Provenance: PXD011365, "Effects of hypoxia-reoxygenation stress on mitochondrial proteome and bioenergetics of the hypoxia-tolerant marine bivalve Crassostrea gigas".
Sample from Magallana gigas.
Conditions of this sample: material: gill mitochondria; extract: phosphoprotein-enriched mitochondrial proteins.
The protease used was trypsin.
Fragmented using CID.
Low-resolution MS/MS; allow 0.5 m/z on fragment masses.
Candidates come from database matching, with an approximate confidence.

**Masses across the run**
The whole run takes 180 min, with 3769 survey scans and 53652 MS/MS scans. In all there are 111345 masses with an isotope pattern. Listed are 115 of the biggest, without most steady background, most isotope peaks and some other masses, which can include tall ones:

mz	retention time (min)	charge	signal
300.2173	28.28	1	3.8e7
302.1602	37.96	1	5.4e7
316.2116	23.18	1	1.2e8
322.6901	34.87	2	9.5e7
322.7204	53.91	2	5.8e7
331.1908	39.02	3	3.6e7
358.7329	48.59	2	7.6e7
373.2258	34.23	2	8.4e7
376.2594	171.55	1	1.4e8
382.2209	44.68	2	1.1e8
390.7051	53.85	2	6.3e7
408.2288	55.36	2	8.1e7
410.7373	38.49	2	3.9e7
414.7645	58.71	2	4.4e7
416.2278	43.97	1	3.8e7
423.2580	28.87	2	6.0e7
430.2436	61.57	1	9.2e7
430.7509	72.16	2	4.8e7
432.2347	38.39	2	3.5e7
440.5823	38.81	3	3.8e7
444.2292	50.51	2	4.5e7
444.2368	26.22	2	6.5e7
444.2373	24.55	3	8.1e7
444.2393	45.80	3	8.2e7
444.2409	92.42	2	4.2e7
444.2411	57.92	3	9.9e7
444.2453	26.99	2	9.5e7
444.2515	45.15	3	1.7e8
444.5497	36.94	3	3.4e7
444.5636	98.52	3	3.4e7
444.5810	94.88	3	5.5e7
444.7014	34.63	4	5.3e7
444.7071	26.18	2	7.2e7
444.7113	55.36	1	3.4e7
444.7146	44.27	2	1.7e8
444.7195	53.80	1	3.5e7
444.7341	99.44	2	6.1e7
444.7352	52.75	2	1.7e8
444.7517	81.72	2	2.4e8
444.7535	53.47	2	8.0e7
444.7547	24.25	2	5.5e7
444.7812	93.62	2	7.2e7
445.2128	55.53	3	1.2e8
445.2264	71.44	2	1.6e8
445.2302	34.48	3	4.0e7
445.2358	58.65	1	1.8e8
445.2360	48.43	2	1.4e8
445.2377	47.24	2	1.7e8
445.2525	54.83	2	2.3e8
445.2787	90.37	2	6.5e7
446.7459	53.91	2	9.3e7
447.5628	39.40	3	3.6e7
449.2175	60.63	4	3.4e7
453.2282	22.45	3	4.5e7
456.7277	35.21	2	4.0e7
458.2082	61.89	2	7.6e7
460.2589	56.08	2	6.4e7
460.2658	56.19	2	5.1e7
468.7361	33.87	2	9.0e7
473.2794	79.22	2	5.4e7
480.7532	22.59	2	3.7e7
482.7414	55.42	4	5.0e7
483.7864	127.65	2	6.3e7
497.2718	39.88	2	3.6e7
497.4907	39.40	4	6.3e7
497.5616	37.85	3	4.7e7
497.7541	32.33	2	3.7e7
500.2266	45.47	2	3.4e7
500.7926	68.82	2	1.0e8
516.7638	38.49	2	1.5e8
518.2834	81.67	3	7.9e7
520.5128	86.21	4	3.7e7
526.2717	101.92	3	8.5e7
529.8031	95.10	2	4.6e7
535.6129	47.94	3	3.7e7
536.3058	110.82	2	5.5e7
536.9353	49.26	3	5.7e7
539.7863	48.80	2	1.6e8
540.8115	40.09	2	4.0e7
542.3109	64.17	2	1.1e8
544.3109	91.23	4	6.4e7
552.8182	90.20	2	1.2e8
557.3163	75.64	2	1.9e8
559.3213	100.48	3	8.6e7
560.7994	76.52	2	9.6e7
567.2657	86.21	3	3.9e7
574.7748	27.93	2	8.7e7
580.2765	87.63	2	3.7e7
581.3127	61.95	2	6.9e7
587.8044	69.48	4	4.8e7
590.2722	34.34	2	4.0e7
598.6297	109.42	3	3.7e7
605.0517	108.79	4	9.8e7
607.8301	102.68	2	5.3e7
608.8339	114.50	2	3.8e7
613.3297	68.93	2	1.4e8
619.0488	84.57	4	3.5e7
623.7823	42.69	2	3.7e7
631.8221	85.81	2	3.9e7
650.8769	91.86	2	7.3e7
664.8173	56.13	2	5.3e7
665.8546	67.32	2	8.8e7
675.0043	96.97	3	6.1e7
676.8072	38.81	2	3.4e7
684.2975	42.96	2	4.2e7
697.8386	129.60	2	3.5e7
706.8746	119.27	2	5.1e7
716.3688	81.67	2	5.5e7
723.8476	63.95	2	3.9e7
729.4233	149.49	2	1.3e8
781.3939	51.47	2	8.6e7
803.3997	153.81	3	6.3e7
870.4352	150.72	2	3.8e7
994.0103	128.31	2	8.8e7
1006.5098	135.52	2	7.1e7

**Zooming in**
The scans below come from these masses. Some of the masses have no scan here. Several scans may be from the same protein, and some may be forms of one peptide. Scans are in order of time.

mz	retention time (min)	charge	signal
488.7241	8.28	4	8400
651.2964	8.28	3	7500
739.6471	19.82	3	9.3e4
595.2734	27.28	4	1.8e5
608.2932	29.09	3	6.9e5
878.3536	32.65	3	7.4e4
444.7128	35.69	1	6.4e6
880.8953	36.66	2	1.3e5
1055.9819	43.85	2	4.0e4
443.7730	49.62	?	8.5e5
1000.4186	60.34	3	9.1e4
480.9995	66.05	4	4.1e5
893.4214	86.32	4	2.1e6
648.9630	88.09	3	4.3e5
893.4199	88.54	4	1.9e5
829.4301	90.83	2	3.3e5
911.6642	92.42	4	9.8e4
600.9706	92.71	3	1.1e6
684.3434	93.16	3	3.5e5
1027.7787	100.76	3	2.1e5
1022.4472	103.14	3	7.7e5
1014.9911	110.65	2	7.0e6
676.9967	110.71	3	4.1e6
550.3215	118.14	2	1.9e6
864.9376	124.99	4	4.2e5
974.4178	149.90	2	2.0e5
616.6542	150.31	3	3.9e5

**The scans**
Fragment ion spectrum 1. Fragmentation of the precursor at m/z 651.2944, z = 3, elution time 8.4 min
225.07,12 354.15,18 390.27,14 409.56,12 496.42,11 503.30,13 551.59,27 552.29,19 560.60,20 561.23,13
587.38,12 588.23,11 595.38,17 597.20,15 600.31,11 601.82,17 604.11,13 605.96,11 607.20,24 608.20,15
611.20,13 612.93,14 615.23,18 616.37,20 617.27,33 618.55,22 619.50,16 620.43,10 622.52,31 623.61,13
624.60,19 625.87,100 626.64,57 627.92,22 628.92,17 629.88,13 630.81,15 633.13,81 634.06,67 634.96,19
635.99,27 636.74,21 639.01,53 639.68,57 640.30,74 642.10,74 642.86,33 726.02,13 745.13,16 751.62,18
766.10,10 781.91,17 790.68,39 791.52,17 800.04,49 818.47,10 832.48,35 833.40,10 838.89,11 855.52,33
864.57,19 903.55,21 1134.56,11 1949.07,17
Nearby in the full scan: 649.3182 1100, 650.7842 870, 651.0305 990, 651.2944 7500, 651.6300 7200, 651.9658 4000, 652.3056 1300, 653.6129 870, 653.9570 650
Likeliest peptide: SHEPHTESSQSQNLNEK, firm
From: SH3 domain-containing protein (A0A8W8I9T0, Magallana gigas)
Ion assignments: 390.27 is y3; 503.30 is y4; 617.27 is y5; 832.48 is y7; 1134.56 is y10; 751.62 is y13(2+); 800.04 is y14(2+); 864.57 is y15(2+); 622.52 is y16(3+); 225.07 is b2; 354.15 is b3; 818.47 is b7; 409.56 is b7(2+); 560.60 is b10(2+); 604.11 is b11(2+); 781.91 is b14(2+); 838.89 is b15(2+); 903.55 is b16(2+); 600.31 is y5-NH3; 855.52 is y15-H2O(2+); 595.38 is b11-H2O(2+); 833.40 is y7 13C

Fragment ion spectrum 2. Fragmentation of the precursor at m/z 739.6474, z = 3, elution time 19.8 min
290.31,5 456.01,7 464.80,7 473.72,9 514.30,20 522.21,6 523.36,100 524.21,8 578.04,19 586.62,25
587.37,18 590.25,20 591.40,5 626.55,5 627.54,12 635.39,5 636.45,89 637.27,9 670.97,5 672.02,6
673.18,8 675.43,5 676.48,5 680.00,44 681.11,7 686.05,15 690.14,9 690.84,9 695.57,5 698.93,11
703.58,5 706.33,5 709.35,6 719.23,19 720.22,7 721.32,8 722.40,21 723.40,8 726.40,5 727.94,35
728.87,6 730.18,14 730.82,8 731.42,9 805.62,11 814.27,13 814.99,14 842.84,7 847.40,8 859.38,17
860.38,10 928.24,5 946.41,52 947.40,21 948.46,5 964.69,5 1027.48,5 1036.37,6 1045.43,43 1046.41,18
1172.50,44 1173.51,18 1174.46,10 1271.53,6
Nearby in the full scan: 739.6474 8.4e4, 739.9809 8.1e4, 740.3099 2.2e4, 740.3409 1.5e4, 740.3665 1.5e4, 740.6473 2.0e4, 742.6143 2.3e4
Likeliest peptide: GRENESGESPEPTQEGNEDR, firm
From: CSD domain-containing protein (A0A8W8KDA9, Magallana gigas)
Ion assignments: 590.25 is y5; 719.23 is y6; 847.40 is y7; 1045.43 is y9; 523.36 is y9(2+); 1271.53 is y11; 636.45 is y11(2+); 680.00 is y12(2+); 673.18 is b6; 730.18 is b7; 859.38 is b8; 946.41 is b9; 473.72 is b9(2+); 522.21 is b10(2+); 1172.50 is b11; 586.62 is b11(2+); 635.39 is b12(2+); 686.05 is b13(2+); 814.27 is b15(2+); 842.84 is b16(2+); 964.69 is b18(2+); 1027.48 is y9-H2O; 670.97 is y12-H2O(2+); 591.40 is y5 13C; 720.22 is y6 13C; 860.38 is b8 13C; 947.40 is b9 13C; 1046.41 is y9 13C; 1173.51 is b11 13C

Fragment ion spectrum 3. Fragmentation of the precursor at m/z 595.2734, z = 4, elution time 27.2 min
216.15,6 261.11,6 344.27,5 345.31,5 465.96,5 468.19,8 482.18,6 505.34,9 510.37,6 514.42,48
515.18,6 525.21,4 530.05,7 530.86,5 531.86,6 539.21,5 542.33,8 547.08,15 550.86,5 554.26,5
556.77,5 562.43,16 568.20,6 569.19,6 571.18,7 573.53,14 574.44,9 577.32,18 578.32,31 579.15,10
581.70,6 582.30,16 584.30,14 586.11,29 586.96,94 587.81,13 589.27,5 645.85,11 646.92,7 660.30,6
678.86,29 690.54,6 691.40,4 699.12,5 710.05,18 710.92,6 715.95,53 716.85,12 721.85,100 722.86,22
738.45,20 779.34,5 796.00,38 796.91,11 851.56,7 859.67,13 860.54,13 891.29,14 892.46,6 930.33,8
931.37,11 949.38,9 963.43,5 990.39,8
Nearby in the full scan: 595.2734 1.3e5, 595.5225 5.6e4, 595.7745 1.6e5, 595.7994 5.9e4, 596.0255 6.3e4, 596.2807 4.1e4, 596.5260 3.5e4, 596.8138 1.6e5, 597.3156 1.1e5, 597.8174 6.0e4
Likeliest peptide: SQESDIQN(deam)GQQTEQREEDKK, good
From: SH3 domain-containing protein (A0A8W8I9T0, Magallana gigas)
Ion assignments: 645.85 is y10(2+); 710.05 is y11(2+); 738.45 is y12(2+); 796.00 is y13(2+); 678.86 is y17(3+); 721.85 is y18(3+); 216.15 is b2; 345.31 is b3; 547.08 is b5; 660.30 is b6

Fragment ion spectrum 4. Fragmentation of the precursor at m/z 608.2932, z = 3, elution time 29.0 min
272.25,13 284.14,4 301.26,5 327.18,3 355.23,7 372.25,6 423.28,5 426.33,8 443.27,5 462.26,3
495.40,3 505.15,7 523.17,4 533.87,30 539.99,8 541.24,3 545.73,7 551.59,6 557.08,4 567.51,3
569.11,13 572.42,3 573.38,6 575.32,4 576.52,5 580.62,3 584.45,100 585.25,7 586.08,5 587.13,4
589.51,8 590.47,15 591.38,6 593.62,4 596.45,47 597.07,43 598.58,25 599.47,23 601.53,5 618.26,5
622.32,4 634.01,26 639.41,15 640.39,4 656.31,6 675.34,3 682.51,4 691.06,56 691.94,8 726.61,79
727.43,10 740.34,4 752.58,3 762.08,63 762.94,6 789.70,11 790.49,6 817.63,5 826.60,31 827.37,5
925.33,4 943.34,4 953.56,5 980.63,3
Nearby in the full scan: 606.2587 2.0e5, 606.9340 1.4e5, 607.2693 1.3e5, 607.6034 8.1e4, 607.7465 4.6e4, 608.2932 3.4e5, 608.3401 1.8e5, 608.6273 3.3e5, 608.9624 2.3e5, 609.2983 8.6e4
Likeliest peptide: GNEAANVTGPEGAHVQGSK, firm
From: CSD domain-containing protein (A0A8W8KDA9, Magallana gigas)
Ion assignments: 533.87 is y11(2+); 584.45 is y12(2+); 634.01 is y13(2+); 691.06 is y14(2+); 762.08 is y16(2+); 826.60 is y17(2+); 301.26 is b3; 372.25 is b4; 443.27 is b5; 656.31 is b7; 639.41 is b7-NH3; 740.34 is b8-NH3; 726.61 is y15(2+) or y7; 640.39 is b7-NH3 13C

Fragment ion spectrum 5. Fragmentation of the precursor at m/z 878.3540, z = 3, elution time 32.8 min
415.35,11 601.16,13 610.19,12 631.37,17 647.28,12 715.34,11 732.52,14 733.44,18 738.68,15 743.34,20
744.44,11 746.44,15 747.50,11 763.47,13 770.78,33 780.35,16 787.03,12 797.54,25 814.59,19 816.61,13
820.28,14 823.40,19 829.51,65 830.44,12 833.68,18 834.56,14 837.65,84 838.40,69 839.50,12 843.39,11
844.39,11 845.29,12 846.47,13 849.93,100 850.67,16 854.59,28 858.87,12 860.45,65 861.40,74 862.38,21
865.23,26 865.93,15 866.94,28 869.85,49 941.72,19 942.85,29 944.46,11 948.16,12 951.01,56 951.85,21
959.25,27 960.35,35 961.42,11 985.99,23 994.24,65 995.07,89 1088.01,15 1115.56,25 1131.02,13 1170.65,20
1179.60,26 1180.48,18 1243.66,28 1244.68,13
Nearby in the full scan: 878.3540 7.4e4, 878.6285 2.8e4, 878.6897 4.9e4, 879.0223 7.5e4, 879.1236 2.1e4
Likeliest peptide: ENESGESPEPTQEGN(deam)EDRNEQQE, speculative; else ENESGESPEPTQEGNEDRN(deam)EQQE, speculative; else ENESGESPEPTQ(deam)EGNEDRNEQQE, speculative
Same sequence; the site is what is uncertain.
From: CSD domain-containing protein (A0A8W8KDA9, Magallana gigas), if the peptide is right
Ion assignments, assuming the first: 647.28 is y5; 738.68 is y12(2+); 837.65 is y14(2+); 951.01 is y16(2+); 1131.02 is y20(2+); 733.44 is b7; 959.25 is b9; 1115.56 is b20(2+); 1179.60 is b21(2+); 715.34 is b7-H2O; 994.24 is b18(2+) or y17(2+); 1243.66 is b22(2+) or y22-H2O(2+)

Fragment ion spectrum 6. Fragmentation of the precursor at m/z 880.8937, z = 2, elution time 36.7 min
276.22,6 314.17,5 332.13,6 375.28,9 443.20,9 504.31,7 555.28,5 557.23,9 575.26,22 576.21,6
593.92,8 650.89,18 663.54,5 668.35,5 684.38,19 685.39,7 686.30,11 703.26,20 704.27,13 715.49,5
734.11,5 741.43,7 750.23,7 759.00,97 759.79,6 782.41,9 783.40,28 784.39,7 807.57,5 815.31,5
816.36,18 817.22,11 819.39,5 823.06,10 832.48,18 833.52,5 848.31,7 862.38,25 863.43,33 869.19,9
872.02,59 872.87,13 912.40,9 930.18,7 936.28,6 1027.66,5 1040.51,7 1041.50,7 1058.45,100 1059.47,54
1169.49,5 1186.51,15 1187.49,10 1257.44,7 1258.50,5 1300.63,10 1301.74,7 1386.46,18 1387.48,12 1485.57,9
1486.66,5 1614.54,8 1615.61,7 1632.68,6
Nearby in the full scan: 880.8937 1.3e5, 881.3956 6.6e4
Likeliest peptide: (ac)-SDSENQPEKEAEVEK, firm
From: CSD domain-containing protein (A0A8W8KDA9, Magallana gigas)
Ion assignments: 276.22 is y2; 375.28 is y3; 504.31 is y4; 832.48 is y7; 1058.45 is y9; 1300.63 is y11; 650.89 is y11(2+); 715.49 is y12(2+); 759.00 is y13(2+); 816.36 is y14(2+); 332.13 is b3; 703.26 is b6; 1257.44 is b11; 1386.46 is b12; 1485.57 is b13; 1614.54 is b14; 815.31 is y7-NH3; 314.17 is b3-H2O; 443.20 is b4-H2O; 782.41 is b7-H2O; 783.40 is b7-NH3; 912.40 is b8-NH3; 557.23 is b5-H2O or y5-H2O; 575.26 is y5 or b5; 593.92 is y10(2+) or b10(2+); 686.30 is b6-NH3 or y6-H2O; 1186.51 is b10 or y10; 872.02 is parent-H2O(2+); 784.39 is b7-NH3 13C; 833.52 is y7 13C; 1059.47 is y9 13C; 1258.50 is b11 13C; 1301.74 is y11 13C; 1387.48 is b12 13C; 1486.66 is b13 13C; 1615.61 is b14 13C

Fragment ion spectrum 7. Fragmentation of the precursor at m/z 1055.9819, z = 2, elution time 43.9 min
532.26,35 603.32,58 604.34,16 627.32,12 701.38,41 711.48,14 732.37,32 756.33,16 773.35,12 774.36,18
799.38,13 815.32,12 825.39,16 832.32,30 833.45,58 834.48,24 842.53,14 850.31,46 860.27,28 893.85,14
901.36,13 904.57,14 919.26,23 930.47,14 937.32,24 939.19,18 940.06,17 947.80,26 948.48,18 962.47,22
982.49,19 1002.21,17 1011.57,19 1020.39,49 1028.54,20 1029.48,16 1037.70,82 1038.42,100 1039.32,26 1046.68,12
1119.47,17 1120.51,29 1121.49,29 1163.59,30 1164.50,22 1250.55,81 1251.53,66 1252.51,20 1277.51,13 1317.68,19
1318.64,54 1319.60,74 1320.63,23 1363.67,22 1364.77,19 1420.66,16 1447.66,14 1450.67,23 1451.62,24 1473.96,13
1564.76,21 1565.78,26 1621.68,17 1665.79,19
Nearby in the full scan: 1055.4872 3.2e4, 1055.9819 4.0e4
Likeliest peptide: SQSAATNSLSNSETEAGSVNR with an M+1 precursor, fair; else SESAATNSLSNSETEAGSVNR, speculative
More than one peptide fits the precursor and some of the fragments.
Ion assignments, assuming the first: 532.26 is y5; 603.32 is y6; 732.37 is y7; 833.45 is y8; 962.47 is y9; 1163.59 is y11; 1250.55 is y12; 1363.67 is y13; 1450.67 is y14; 1564.76 is y15; 1665.79 is y16; 904.57 is y18(2+); 860.27 is b9; 1277.51 is b13; 930.47 is b10-NH3; 832.32 is a9; 1120.51 is a12; 1046.68 is parent-H2O(2+); 604.34 is y6 13C; 834.48 is y8 13C; 1164.50 is y11 13C; 1251.53 is y12 13C; 1364.77 is y13 13C; 1451.62 is y14 13C

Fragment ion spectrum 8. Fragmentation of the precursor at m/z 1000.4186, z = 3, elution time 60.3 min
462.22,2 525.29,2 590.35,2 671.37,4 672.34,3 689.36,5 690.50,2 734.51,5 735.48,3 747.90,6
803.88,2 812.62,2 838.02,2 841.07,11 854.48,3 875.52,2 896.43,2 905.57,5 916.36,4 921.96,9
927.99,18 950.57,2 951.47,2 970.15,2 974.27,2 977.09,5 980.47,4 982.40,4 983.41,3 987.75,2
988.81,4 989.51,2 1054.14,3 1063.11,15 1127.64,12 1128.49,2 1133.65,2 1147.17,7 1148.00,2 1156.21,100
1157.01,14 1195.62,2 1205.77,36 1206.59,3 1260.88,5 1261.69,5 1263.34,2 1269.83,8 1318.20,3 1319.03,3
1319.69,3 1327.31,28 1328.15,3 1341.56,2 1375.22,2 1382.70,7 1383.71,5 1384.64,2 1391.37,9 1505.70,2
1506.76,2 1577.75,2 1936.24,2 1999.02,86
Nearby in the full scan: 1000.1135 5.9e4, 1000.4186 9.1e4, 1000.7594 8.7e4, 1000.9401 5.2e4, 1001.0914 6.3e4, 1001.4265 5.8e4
Likeliest peptide: AFQDQVGEEGEEGEGSRDETDSGNIESK, good
From: SH3 domain-containing protein (A0A8W8I9T0, Magallana gigas)
Ion assignments: 734.51 is y7; 950.57 is y9; 747.90 is y14(2+); 812.62 is y15(2+); 841.07 is y16(2+); 905.57 is y17(2+); 970.15 is y18(2+); 1063.11 is y20(2+); 1127.64 is y21(2+); 1156.21 is y22(2+); 1269.83 is y24(2+); 1327.31 is y25(2+); 1391.37 is y26(2+); 927.99 is y26(3+); 977.09 is y27(3+); 462.22 is b4; 689.36 is b6; 1505.70 is b14; 989.51 is y19-H2O(2+); 1054.14 is y20-H2O(2+); 1147.17 is y22-H2O(2+); 1318.20 is y25-H2O(2+); 921.96 is y26-H2O(3+); 671.37 is b6-H2O; 1205.77 is y23(2+) or b23(2+); 690.50 is b6 13C; 1506.76 is b14 13C

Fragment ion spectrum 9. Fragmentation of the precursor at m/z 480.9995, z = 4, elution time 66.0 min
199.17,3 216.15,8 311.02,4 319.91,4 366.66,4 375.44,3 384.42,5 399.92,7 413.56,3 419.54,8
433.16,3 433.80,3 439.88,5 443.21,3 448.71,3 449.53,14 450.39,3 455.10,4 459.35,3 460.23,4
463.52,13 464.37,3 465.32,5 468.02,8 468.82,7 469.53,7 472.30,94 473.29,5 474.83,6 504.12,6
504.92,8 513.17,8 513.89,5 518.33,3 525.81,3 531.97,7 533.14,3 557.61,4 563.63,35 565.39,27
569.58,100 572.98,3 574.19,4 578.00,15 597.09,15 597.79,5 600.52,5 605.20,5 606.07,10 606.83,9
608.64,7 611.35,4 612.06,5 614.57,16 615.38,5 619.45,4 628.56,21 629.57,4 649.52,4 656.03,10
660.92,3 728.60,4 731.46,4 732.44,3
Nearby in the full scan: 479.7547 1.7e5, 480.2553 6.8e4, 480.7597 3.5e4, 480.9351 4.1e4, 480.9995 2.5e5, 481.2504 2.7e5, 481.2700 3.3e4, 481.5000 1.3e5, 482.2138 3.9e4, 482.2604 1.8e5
Likeliest peptide: SQIHSLTEQVSHLEANK, firm
From: SH3 domain-containing protein (A0A8W8I9T0, Magallana gigas)
Ion assignments: 449.53 is y8(2+); 578.00 is y10(2+); 628.56 is y11(2+); 569.58 is y15(3+); 216.15 is b2; 606.07 is b11(2+); 597.09 is b11-H2O(2+); 513.17 is y9(2+) or b9(2+)

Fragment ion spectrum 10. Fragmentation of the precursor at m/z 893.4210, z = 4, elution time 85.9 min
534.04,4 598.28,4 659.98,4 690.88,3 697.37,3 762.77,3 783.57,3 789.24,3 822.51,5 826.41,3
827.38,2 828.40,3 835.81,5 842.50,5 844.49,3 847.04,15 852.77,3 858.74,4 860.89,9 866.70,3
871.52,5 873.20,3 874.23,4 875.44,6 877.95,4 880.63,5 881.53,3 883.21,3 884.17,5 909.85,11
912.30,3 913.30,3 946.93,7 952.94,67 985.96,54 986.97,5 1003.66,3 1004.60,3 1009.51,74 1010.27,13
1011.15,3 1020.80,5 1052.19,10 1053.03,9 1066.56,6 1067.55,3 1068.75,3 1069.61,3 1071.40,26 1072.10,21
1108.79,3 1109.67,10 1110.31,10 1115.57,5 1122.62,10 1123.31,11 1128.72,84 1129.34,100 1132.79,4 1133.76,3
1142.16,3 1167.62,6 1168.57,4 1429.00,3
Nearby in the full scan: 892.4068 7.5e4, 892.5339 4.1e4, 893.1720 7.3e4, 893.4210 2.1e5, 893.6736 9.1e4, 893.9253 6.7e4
Likeliest peptide: SVGDGEAVEFDVVEGEKGNEAANVTGPEGAHVQGSK with an M+1 precursor, fair; else SVGDGEAVEFDVVEGEKGN(deam)EAANVTGPEGAHVQGSK, speculative
From: CSD domain-containing protein (A0A8W8KDA9, Magallana gigas)
Ion assignments, assuming the first: 1009.51 is y10; 1066.56 is y11; 1167.62 is y12; 860.89 is y26(3+); 909.85 is y27(3+); 952.94 is y28(3+); 985.96 is y29(3+); 1071.40 is y32(3+); 1109.67 is y33(3+); 1128.72 is y34(3+); 844.49 is b9; 1122.62 is y34-H2O(3+); 598.28 is b7-H2O; 697.37 is b8-H2O; 1067.55 is y11 13C; 1168.57 is y12 13C

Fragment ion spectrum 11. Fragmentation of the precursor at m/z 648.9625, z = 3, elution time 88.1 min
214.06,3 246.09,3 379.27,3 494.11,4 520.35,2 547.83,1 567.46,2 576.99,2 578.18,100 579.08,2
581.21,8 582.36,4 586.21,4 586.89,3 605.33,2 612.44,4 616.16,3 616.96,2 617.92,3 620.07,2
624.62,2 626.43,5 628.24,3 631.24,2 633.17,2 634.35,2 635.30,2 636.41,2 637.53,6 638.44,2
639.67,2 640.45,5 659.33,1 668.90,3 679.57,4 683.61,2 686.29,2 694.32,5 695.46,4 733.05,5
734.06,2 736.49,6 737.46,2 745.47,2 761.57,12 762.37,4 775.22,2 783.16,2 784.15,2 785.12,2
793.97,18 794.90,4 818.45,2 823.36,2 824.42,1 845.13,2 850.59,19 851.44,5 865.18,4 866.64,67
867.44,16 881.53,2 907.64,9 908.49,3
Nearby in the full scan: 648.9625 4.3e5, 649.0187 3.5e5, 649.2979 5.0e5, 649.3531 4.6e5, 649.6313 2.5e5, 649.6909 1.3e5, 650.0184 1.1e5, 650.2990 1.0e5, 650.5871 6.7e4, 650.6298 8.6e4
Likeliest peptide: MNIDNADGKYEISDFGR, firm
From: Ig-like domain-containing protein (A0A8W8N9Q6, Magallana gigas)
Ion assignments: 379.27 is y3; 494.11 is y4; 581.21 is y5; 694.32 is y6; 586.21 is y10(2+); 679.57 is y12(2+); 736.49 is y13(2+); 793.97 is y14(2+); 850.59 is y15(2+); 907.64 is y16(2+); 246.09 is b2; 626.43 is b11(2+); 214.06 is y2-H2O; 582.36 is y5 13C

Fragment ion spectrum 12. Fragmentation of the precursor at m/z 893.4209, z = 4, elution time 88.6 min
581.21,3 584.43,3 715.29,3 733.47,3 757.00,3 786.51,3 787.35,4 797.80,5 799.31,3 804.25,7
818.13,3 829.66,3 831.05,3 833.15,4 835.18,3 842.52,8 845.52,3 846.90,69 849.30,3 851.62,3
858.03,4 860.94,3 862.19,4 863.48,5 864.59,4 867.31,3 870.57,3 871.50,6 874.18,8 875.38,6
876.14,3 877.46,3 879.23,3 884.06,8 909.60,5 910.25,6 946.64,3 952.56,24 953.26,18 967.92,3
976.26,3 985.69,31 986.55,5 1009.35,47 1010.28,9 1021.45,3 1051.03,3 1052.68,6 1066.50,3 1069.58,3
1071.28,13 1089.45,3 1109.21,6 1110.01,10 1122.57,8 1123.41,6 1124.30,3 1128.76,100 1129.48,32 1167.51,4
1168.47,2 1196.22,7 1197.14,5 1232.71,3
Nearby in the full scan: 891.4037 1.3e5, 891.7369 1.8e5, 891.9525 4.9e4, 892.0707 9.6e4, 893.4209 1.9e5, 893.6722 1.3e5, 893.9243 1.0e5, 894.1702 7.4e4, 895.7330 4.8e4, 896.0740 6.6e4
Likeliest peptide: SVGDGEAVEFDVVEGEKGNEAANVTGPEGAHVQGSK with an M+1 precursor, fair; else SVGDGEAVEFDVVEGEKGN(deam)EAANVTGPEGAHVQGSK, speculative; else SVGDGEAVEFDVVEGEKGNEAAN(deam)VTGPEGAHVQGSK, speculative
From: CSD domain-containing protein (A0A8W8KDA9, Magallana gigas), if the peptide is right
Ion assignments, assuming the first: 1066.50 is y11; 1167.51 is y12; 952.56 is y28(3+); 985.69 is y29(3+); 1071.28 is y32(3+); 1110.01 is y33(3+); 1128.76 is y34(3+); 715.29 is b8; 1122.57 is y34-H2O(3+); 1009.35 is y10 or y30(3+); 1168.47 is y12 13C

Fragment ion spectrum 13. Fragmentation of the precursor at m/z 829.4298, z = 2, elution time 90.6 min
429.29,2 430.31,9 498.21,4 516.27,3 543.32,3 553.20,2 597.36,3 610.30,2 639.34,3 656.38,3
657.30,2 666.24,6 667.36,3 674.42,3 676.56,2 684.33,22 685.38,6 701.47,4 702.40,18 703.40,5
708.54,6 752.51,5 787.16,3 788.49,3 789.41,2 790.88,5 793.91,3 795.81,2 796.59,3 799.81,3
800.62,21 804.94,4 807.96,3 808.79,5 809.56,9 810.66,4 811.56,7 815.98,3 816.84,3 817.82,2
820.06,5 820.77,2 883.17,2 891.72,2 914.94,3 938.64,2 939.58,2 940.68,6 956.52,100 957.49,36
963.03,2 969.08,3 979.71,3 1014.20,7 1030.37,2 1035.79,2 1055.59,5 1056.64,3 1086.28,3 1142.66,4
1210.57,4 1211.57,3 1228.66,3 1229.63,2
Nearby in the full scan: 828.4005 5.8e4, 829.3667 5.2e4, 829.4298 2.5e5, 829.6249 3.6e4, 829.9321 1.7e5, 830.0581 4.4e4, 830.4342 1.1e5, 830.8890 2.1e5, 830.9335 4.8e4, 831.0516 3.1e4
Likeliest peptide: LEWSSVPASGTLPSAR, firm
From: Cytochrome b561 domain-containing protein (A0A8W8NRF7, Magallana gigas)
Ion assignments: 430.31 is y4; 543.32 is y5; 701.47 is y7; 788.49 is y8; 956.52 is y10; 1055.59 is y11; 1142.66 is y12; 429.29 is b3; 516.27 is b4; 702.40 is b6; 1228.66 is b12; 498.21 is b4-H2O; 684.33 is b6-H2O; 1210.57 is b12-H2O; 674.42 is a6; 703.40 is b6 13C; 1056.64 is y11 13C

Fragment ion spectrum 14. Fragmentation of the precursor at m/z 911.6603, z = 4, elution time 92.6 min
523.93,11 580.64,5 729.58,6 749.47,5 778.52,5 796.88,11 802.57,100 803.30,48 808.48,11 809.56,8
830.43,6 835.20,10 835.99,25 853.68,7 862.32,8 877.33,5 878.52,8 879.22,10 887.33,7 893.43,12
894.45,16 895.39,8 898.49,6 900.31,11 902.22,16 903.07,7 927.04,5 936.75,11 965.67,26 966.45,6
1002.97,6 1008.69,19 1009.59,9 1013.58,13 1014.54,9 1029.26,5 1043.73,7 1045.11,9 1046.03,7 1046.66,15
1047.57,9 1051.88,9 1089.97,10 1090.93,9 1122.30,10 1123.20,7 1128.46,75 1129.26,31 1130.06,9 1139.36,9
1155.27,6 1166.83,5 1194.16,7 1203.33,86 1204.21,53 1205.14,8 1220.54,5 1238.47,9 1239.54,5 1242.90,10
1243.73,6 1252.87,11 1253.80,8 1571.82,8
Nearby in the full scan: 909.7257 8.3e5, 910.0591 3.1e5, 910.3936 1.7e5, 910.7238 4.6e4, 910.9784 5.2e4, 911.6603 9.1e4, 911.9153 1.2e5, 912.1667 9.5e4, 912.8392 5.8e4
Likeliest peptide: FLDDEESSSEVPSSDEN(deam)VKEMEIPSEEVKTEK, fair; else FLDDEESSSEVPSSDENVKEMEIPSEEVKTEK with an M+1 precursor, speculative
Either deamidation, or the instrument picked a heavier isotope.
From: SH3 domain-containing protein (A0A8W8I9T0, Magallana gigas), if the peptide is right
Ion assignments, assuming the first: 862.32 is y7; 1046.66 is y9; 523.93 is y9(2+); 1155.27 is y20(2+); 1203.33 is y21(2+); 835.99 is y22(3+); 1051.88 is y28(3+); 1128.46 is y30(3+); 749.47 is b6; 1139.36 is b10; 1238.47 is b11; 877.33 is b16(2+); 1242.90 is b22(2+); 1089.97 is b29(3+); 1220.54 is b11-H2O; 1047.57 is y9 13C; 1239.54 is b11 13C

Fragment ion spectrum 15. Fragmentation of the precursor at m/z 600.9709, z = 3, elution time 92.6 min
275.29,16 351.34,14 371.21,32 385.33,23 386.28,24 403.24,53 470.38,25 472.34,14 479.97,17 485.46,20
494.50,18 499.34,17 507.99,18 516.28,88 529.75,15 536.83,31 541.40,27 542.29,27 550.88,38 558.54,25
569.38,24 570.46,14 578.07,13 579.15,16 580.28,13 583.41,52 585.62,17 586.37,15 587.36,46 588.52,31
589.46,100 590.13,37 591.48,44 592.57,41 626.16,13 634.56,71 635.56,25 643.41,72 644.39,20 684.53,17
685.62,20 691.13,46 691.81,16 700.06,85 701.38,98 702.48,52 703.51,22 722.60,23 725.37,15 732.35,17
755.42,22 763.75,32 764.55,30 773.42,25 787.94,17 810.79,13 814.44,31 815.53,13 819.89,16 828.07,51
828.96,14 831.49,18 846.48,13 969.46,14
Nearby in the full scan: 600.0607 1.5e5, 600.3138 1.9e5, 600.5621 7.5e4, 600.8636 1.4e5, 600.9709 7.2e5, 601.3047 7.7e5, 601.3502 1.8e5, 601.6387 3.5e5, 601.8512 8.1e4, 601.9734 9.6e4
Likeliest peptide: EKENLEDELNALQQK, firm
From: SH3 domain-containing protein (A0A8W8I9T0, Magallana gigas)
Ion assignments: 275.29 is y2; 403.24 is y3; 516.28 is y4; 587.36 is y5; 701.38 is y6; 351.34 is y6(2+); 814.44 is y7; 472.34 is y8(2+); 529.75 is y9(2+); 494.50 is b8(2+); 550.88 is b9(2+); 643.41 is b11(2+); 700.06 is b12(2+); 763.75 is b13(2+); 828.07 is b14(2+); 569.38 is y5-H2O; 725.37 is b6-H2O; 702.48 is y6 13C; 815.53 is y7 13C

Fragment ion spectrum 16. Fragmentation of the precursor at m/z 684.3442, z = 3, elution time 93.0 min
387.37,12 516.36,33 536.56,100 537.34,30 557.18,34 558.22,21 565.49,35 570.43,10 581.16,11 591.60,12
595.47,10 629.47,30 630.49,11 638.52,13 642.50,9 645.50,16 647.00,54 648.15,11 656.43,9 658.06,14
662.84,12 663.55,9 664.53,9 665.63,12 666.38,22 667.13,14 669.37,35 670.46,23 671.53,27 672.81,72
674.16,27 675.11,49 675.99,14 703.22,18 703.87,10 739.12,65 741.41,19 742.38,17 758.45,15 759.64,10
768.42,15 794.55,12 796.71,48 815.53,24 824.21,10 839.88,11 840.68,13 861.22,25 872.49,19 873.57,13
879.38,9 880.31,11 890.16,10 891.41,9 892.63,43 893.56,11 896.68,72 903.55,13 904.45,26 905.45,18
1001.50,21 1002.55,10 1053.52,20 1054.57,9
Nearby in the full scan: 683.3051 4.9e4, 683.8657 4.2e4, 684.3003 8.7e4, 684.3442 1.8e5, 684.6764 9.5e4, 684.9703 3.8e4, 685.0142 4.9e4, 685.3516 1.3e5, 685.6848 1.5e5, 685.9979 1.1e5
Likeliest peptide: QMAEDLAYKENEIEVLR, firm
From: SH3 domain-containing protein (A0A8W8I9T0, Magallana gigas)
Ion assignments: 387.37 is y3; 516.36 is y4; 629.47 is y5; 758.45 is y6; 872.49 is y7; 1001.50 is y8; 565.49 is y9(2+); 647.00 is y10(2+); 739.12 is y12(2+); 796.71 is y13(2+); 861.22 is y14(2+); 896.68 is y15(2+); 768.42 is b13(2+); 557.18 is b5-H2O; 741.41 is b7-H2O or y6-NH3; 630.49 is y5 13C; 873.57 is y7 13C; 1002.55 is y8 13C

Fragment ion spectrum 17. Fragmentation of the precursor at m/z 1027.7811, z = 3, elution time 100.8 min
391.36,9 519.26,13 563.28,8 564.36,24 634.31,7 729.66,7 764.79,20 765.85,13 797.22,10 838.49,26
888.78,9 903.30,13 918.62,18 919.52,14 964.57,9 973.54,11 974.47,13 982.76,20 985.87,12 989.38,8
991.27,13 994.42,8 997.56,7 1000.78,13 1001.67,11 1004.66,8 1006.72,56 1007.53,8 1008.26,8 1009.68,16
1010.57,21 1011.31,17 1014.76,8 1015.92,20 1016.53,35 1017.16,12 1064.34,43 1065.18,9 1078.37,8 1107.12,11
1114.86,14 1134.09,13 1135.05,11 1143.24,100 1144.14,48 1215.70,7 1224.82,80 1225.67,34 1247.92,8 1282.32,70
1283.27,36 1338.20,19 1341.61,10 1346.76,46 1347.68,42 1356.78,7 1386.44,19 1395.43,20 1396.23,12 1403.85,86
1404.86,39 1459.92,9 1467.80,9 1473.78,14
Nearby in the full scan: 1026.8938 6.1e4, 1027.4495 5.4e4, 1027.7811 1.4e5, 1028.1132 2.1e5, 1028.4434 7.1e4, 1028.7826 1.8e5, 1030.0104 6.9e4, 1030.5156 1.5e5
Likeliest peptide: M(ox)QNEDYGTYQC(cam)FATNDYGTSLSKPFK, fair; else M(ox)QNEDYGTYQC(cam)FATNDYGTSISKPFK, speculative
The I/L forms fit the peaks equally well.
From: Ig-like domain-containing protein (A0A8W8N9Q6, Magallana gigas)
Ion assignments, assuming the first: 391.36 is y3; 964.57 is y9; 564.36 is y10(2+); 1356.78 is y12; 729.66 is y13(2+); 764.79 is y14(2+); 838.49 is y15(2+); 918.62 is y16(2+); 982.76 is y17(2+); 1064.34 is y18(2+); 1114.86 is y19(2+); 1143.24 is y20(2+); 1224.82 is y21(2+); 1346.76 is y23(2+); 1403.85 is y24(2+); 1467.80 is y25(2+); 634.31 is b5; 797.22 is b6; 1134.09 is y20-H2O(2+); 1215.70 is y21-H2O(2+); 519.26 is y4 or b4; 1282.32 is y22(2+) or b22(2+)

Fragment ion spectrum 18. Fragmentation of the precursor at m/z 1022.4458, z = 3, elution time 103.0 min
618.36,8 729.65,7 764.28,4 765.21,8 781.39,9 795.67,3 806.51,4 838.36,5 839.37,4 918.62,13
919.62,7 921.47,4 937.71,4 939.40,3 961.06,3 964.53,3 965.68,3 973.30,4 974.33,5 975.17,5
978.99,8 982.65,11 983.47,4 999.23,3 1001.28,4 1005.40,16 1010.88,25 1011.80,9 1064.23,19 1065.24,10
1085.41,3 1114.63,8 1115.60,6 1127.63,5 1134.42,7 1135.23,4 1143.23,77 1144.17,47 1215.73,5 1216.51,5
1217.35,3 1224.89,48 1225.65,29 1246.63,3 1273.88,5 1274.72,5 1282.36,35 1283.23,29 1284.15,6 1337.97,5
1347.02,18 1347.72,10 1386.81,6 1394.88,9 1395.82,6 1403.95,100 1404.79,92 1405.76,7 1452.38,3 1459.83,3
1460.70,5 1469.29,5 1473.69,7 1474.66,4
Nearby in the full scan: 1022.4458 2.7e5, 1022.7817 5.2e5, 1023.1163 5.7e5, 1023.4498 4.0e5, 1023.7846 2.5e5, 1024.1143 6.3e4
Likeliest peptide: MQNEDYGTYQC(cam)FATNDYGTSLSKPFK, fair; else MQNEDYGTYQC(cam)FATNDYGTSISKPFK, speculative
The I/L forms fit the peaks equally well.
From: Ig-like domain-containing protein (A0A8W8N9Q6, Magallana gigas)
Ion assignments, assuming the first: 806.51 is y7; 964.53 is y9; 1127.63 is y10; 918.62 is y16(2+); 982.65 is y17(2+); 1064.23 is y18(2+); 1114.63 is y19(2+); 1143.23 is y20(2+); 1224.89 is y21(2+); 1282.36 is y22(2+); 1347.02 is y23(2+); 1403.95 is y24(2+); 618.36 is b5; 781.39 is b6; 939.40 is b8; 1386.81 is b24(2+); 1394.88 is y24-H2O(2+); 764.28 is b6-NH3; 1085.41 is b9-NH3

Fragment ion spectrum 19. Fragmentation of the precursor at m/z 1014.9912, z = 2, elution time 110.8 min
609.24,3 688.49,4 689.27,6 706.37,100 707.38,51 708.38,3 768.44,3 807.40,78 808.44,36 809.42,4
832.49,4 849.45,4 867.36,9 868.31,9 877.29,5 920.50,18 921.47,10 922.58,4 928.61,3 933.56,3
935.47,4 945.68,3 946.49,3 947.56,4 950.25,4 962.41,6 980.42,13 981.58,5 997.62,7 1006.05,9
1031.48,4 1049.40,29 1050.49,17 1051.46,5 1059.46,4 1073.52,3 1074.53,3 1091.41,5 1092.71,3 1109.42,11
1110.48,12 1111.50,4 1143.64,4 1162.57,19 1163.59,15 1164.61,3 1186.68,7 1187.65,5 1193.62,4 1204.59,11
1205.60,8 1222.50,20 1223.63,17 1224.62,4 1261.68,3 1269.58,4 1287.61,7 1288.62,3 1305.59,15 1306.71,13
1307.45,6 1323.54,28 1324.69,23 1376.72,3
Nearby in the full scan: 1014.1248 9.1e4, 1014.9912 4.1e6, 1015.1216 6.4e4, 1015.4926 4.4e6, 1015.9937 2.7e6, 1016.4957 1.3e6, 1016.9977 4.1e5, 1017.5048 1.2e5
Likeliest peptide: IFM(ox)VNFYTKYPSLDM(ox)K, good
From: TIR domain-containing protein (A0A8W8MWY4, Magallana gigas)
Ion assignments: 609.24 is y5; 706.37 is y6; 997.62 is y8; 1261.68 is y10; 768.44 is b6; 1323.54 is b10; 689.27 is y6-NH3; 980.42 is y8-NH3; 1143.64 is b9-NH3; 1305.59 is b10-H2O; 1006.05 is parent-H2O(2+); 707.38 is y6 13C; 981.58 is y8-NH3 13C; 1324.69 is b10 13C

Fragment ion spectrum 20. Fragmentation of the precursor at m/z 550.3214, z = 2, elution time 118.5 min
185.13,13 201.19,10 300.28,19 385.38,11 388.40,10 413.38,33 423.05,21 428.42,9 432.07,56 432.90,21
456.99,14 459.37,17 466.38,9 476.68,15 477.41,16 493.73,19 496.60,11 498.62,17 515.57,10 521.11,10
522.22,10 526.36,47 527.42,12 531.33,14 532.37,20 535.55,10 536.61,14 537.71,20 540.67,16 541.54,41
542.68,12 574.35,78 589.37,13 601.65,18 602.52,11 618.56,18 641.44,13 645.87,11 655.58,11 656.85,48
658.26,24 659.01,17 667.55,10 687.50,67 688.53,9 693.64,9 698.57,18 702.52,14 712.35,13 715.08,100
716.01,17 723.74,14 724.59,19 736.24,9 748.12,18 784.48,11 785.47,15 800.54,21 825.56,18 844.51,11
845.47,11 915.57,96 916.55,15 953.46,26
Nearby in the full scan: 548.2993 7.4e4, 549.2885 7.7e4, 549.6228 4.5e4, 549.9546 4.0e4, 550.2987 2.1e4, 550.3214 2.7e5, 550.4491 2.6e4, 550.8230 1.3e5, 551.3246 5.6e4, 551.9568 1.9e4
Likeliest peptide: AIDLLDALQK, firm
From: Protein lin-7 homolog (CGI_10020984, K1PTW4, Magallana gigas)
Ion assignments: 388.40 is y3; 459.37 is y4; 574.35 is y5; 687.50 is y6; 800.54 is y7; 915.57 is y8; 185.13 is b2; 300.28 is b3; 413.38 is b4; 526.36 is b5; 641.44 is b6; 712.35 is b7; 825.56 is b8; 385.38 is a4; 541.54 is parent-H2O(2+); 527.42 is b5 13C; 688.53 is y6 13C; 916.55 is y8 13C

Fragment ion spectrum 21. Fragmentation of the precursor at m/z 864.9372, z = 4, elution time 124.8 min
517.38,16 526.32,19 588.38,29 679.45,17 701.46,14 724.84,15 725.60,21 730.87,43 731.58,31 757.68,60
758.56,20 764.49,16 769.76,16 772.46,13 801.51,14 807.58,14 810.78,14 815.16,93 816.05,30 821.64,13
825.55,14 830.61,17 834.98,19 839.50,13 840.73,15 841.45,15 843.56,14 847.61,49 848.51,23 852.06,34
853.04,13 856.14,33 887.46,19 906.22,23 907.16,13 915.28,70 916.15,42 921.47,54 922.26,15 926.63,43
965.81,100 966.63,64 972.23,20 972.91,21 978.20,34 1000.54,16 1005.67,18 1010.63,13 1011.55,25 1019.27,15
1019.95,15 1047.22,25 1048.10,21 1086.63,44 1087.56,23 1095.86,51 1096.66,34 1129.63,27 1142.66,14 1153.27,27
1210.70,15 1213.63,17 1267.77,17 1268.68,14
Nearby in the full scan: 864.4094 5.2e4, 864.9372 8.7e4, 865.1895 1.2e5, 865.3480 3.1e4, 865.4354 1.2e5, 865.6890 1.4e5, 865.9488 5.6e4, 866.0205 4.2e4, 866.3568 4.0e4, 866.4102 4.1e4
Likeliest peptide: no reliable match

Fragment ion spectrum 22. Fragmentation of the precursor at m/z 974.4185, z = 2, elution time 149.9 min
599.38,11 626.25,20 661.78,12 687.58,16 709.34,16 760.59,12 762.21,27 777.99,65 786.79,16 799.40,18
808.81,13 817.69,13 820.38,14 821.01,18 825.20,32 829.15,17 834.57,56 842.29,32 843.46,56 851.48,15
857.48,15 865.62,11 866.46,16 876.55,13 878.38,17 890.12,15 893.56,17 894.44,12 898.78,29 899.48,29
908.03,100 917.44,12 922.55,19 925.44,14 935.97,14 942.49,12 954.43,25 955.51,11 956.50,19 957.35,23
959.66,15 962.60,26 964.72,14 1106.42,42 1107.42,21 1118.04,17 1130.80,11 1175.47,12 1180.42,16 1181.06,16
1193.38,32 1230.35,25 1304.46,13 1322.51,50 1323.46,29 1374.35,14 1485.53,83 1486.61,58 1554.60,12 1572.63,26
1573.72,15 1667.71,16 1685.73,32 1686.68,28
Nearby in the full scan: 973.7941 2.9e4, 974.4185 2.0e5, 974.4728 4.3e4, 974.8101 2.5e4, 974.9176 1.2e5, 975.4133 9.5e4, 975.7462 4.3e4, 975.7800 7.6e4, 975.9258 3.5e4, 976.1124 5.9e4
Likeliest peptide: FHPFSFDDLSEYSIED, firm
From: V-type proton ATPase subunit a (A0A8W8NSP5, Magallana gigas)
Ion assignments: 626.25 is y5; 842.29 is y7; 878.38 is b7; 1106.42 is b9; 1193.38 is b10; 1322.51 is b11; 661.78 is b11(2+); 1485.53 is b12; 1572.63 is b13; 1685.73 is b14; 843.46 is b14(2+); 908.03 is b15(2+); 1175.47 is b10-H2O; 1304.46 is b11-H2O; 1554.60 is b13-H2O; 1667.71 is b14-H2O; 1107.42 is b9 13C; 1323.46 is b11 13C; 1486.61 is b12 13C; 1573.72 is b13 13C; 1686.68 is b14 13C

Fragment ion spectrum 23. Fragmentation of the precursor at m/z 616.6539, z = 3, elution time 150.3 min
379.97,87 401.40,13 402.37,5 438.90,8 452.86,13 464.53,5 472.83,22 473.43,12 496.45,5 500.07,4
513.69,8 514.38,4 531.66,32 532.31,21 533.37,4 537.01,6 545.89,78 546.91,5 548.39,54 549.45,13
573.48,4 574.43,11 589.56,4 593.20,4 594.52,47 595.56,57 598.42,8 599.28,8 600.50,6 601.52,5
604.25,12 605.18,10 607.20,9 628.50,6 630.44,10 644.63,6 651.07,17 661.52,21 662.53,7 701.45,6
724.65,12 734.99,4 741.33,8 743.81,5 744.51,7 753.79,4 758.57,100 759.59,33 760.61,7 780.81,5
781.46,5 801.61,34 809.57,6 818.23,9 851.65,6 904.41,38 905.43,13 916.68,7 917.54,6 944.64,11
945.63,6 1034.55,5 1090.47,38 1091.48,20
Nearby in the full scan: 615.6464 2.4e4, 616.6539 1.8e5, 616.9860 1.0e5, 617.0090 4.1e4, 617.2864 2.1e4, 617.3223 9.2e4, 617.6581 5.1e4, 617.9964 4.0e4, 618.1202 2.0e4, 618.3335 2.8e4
Likeliest peptide: M(ox)VDEHLYWPLFLIR, firm
From: Failed axon connections-like protein (A0A8W8L3P2, Magallana gigas)
Ion assignments: 401.40 is y3; 548.39 is y4; 661.52 is y5; 758.57 is y6; 379.97 is y6(2+); 944.64 is y7; 472.83 is y7(2+); 801.61 is y12(2+); 741.33 is b6; 904.41 is b7; 452.86 is b7(2+); 1090.47 is b8; 545.89 is b8(2+); 594.52 is b9(2+); 651.07 is b10(2+); 724.65 is b11(2+); 402.37 is y3 13C; 549.45 is y4 13C; 662.53 is y5 13C; 759.59 is y6 13C; 905.43 is b7 13C; 945.63 is y7 13C; 1091.48 is b8 13C

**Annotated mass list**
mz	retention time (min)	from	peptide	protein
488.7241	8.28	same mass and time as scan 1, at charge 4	SHEPHTESSQSQNLNEK	SH3 domain-containing protein (A0A8W8I9T0)
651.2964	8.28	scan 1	SHEPHTESSQSQNLNEK	SH3 domain-containing protein (A0A8W8I9T0)
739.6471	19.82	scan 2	GRENESGESPEPTQEGNEDR	CSD domain-containing protein (A0A8W8KDA9)
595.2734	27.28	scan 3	SQESDIQN(deam)GQQTEQREEDKK	SH3 domain-containing protein (A0A8W8I9T0)
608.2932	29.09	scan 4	GNEAANVTGPEGAHVQGSK	CSD domain-containing protein (A0A8W8KDA9)
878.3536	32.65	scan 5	ENESGESPEPTQEGN(deam)EDRNEQQE (only a guess)	CSD domain-containing protein (A0A8W8KDA9), if the peptide is right
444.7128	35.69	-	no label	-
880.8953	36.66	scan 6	(ac)-SDSENQPEKEAEVEK	CSD domain-containing protein (A0A8W8KDA9)
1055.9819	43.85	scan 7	SQSAATNSLSNSETEAGSVNR with an M+1 precursor (uncertain)	-
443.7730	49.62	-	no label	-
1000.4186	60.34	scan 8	AFQDQVGEEGEEGEGSRDETDSGNIESK	SH3 domain-containing protein (A0A8W8I9T0)
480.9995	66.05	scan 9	SQIHSLTEQVSHLEANK	SH3 domain-containing protein (A0A8W8I9T0)
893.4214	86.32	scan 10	SVGDGEAVEFDVVEGEKGNEAANVTGPEGAHVQGSK with an M+1 precursor (modification uncertain)	CSD domain-containing protein (A0A8W8KDA9)
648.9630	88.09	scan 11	MNIDNADGKYEISDFGR	Ig-like domain-containing protein (A0A8W8N9Q6)
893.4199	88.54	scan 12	SVGDGEAVEFDVVEGEKGNEAANVTGPEGAHVQGSK with an M+1 precursor (uncertain)	CSD domain-containing protein (A0A8W8KDA9), if the peptide is right
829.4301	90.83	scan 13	LEWSSVPASGTLPSAR	Cytochrome b561 domain-containing protein (A0A8W8NRF7)
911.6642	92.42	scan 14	FLDDEESSSEVPSSDEN(deam)VKEMEIPSEEVKTEK (uncertain)	SH3 domain-containing protein (A0A8W8I9T0), if the peptide is right
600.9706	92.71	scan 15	EKENLEDELNALQQK	SH3 domain-containing protein (A0A8W8I9T0)
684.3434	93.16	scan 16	QMAEDLAYKENEIEVLR	SH3 domain-containing protein (A0A8W8I9T0)
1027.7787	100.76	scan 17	M(ox)QNEDYGTYQC(cam)FATNDYGTSLSKPFK (I or L uncertain)	Ig-like domain-containing protein (A0A8W8N9Q6)
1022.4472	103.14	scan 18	MQNEDYGTYQC(cam)FATNDYGTSLSKPFK (I or L uncertain)	Ig-like domain-containing protein (A0A8W8N9Q6)
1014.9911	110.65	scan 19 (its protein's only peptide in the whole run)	IFM(ox)VNFYTKYPSLDM(ox)K	TIR domain-containing protein (A0A8W8MWY4) (rests on one peptide)
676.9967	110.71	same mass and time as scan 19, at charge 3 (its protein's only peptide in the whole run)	IFM(ox)VNFYTKYPSLDM(ox)K	TIR domain-containing protein (A0A8W8MWY4) (rests on one peptide)
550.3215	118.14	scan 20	AIDLLDALQK	Protein lin-7 homolog (K1PTW4)
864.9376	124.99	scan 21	no label	-
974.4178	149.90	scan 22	FHPFSFDDLSEYSIED	V-type proton ATPase subunit a (A0A8W8NSP5)
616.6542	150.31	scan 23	M(ox)VDEHLYWPLFLIR	Failed axon connections-like protein (A0A8W8L3P2)

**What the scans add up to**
- Scans 1, 3, 8, 9, 15 and 16: 6 peptides of SH3 domain-containing protein (A0A8W8I9T0, Magallana gigas). These scans cover residues 732-751, 901-917, 1148-1162, 1266-1282, 1312-1328 and 1336-1363 of its 1755 residues. Scan 14 may belong here too.
- Scans 2, 4, 6 and 10: 4 peptides of CSD domain-containing protein (A0A8W8KDA9, Magallana gigas). These scans cover residues 2-16, 66-101 and 244-263 of its 268 residues. Scans 5 and 12 may belong here too.
- Scans 11, 17 and 18: 2 peptides of Ig-like domain-containing protein (A0A8W8N9Q6, Magallana gigas). These scans cover residues 91-116 and 271-287 of its 534 residues.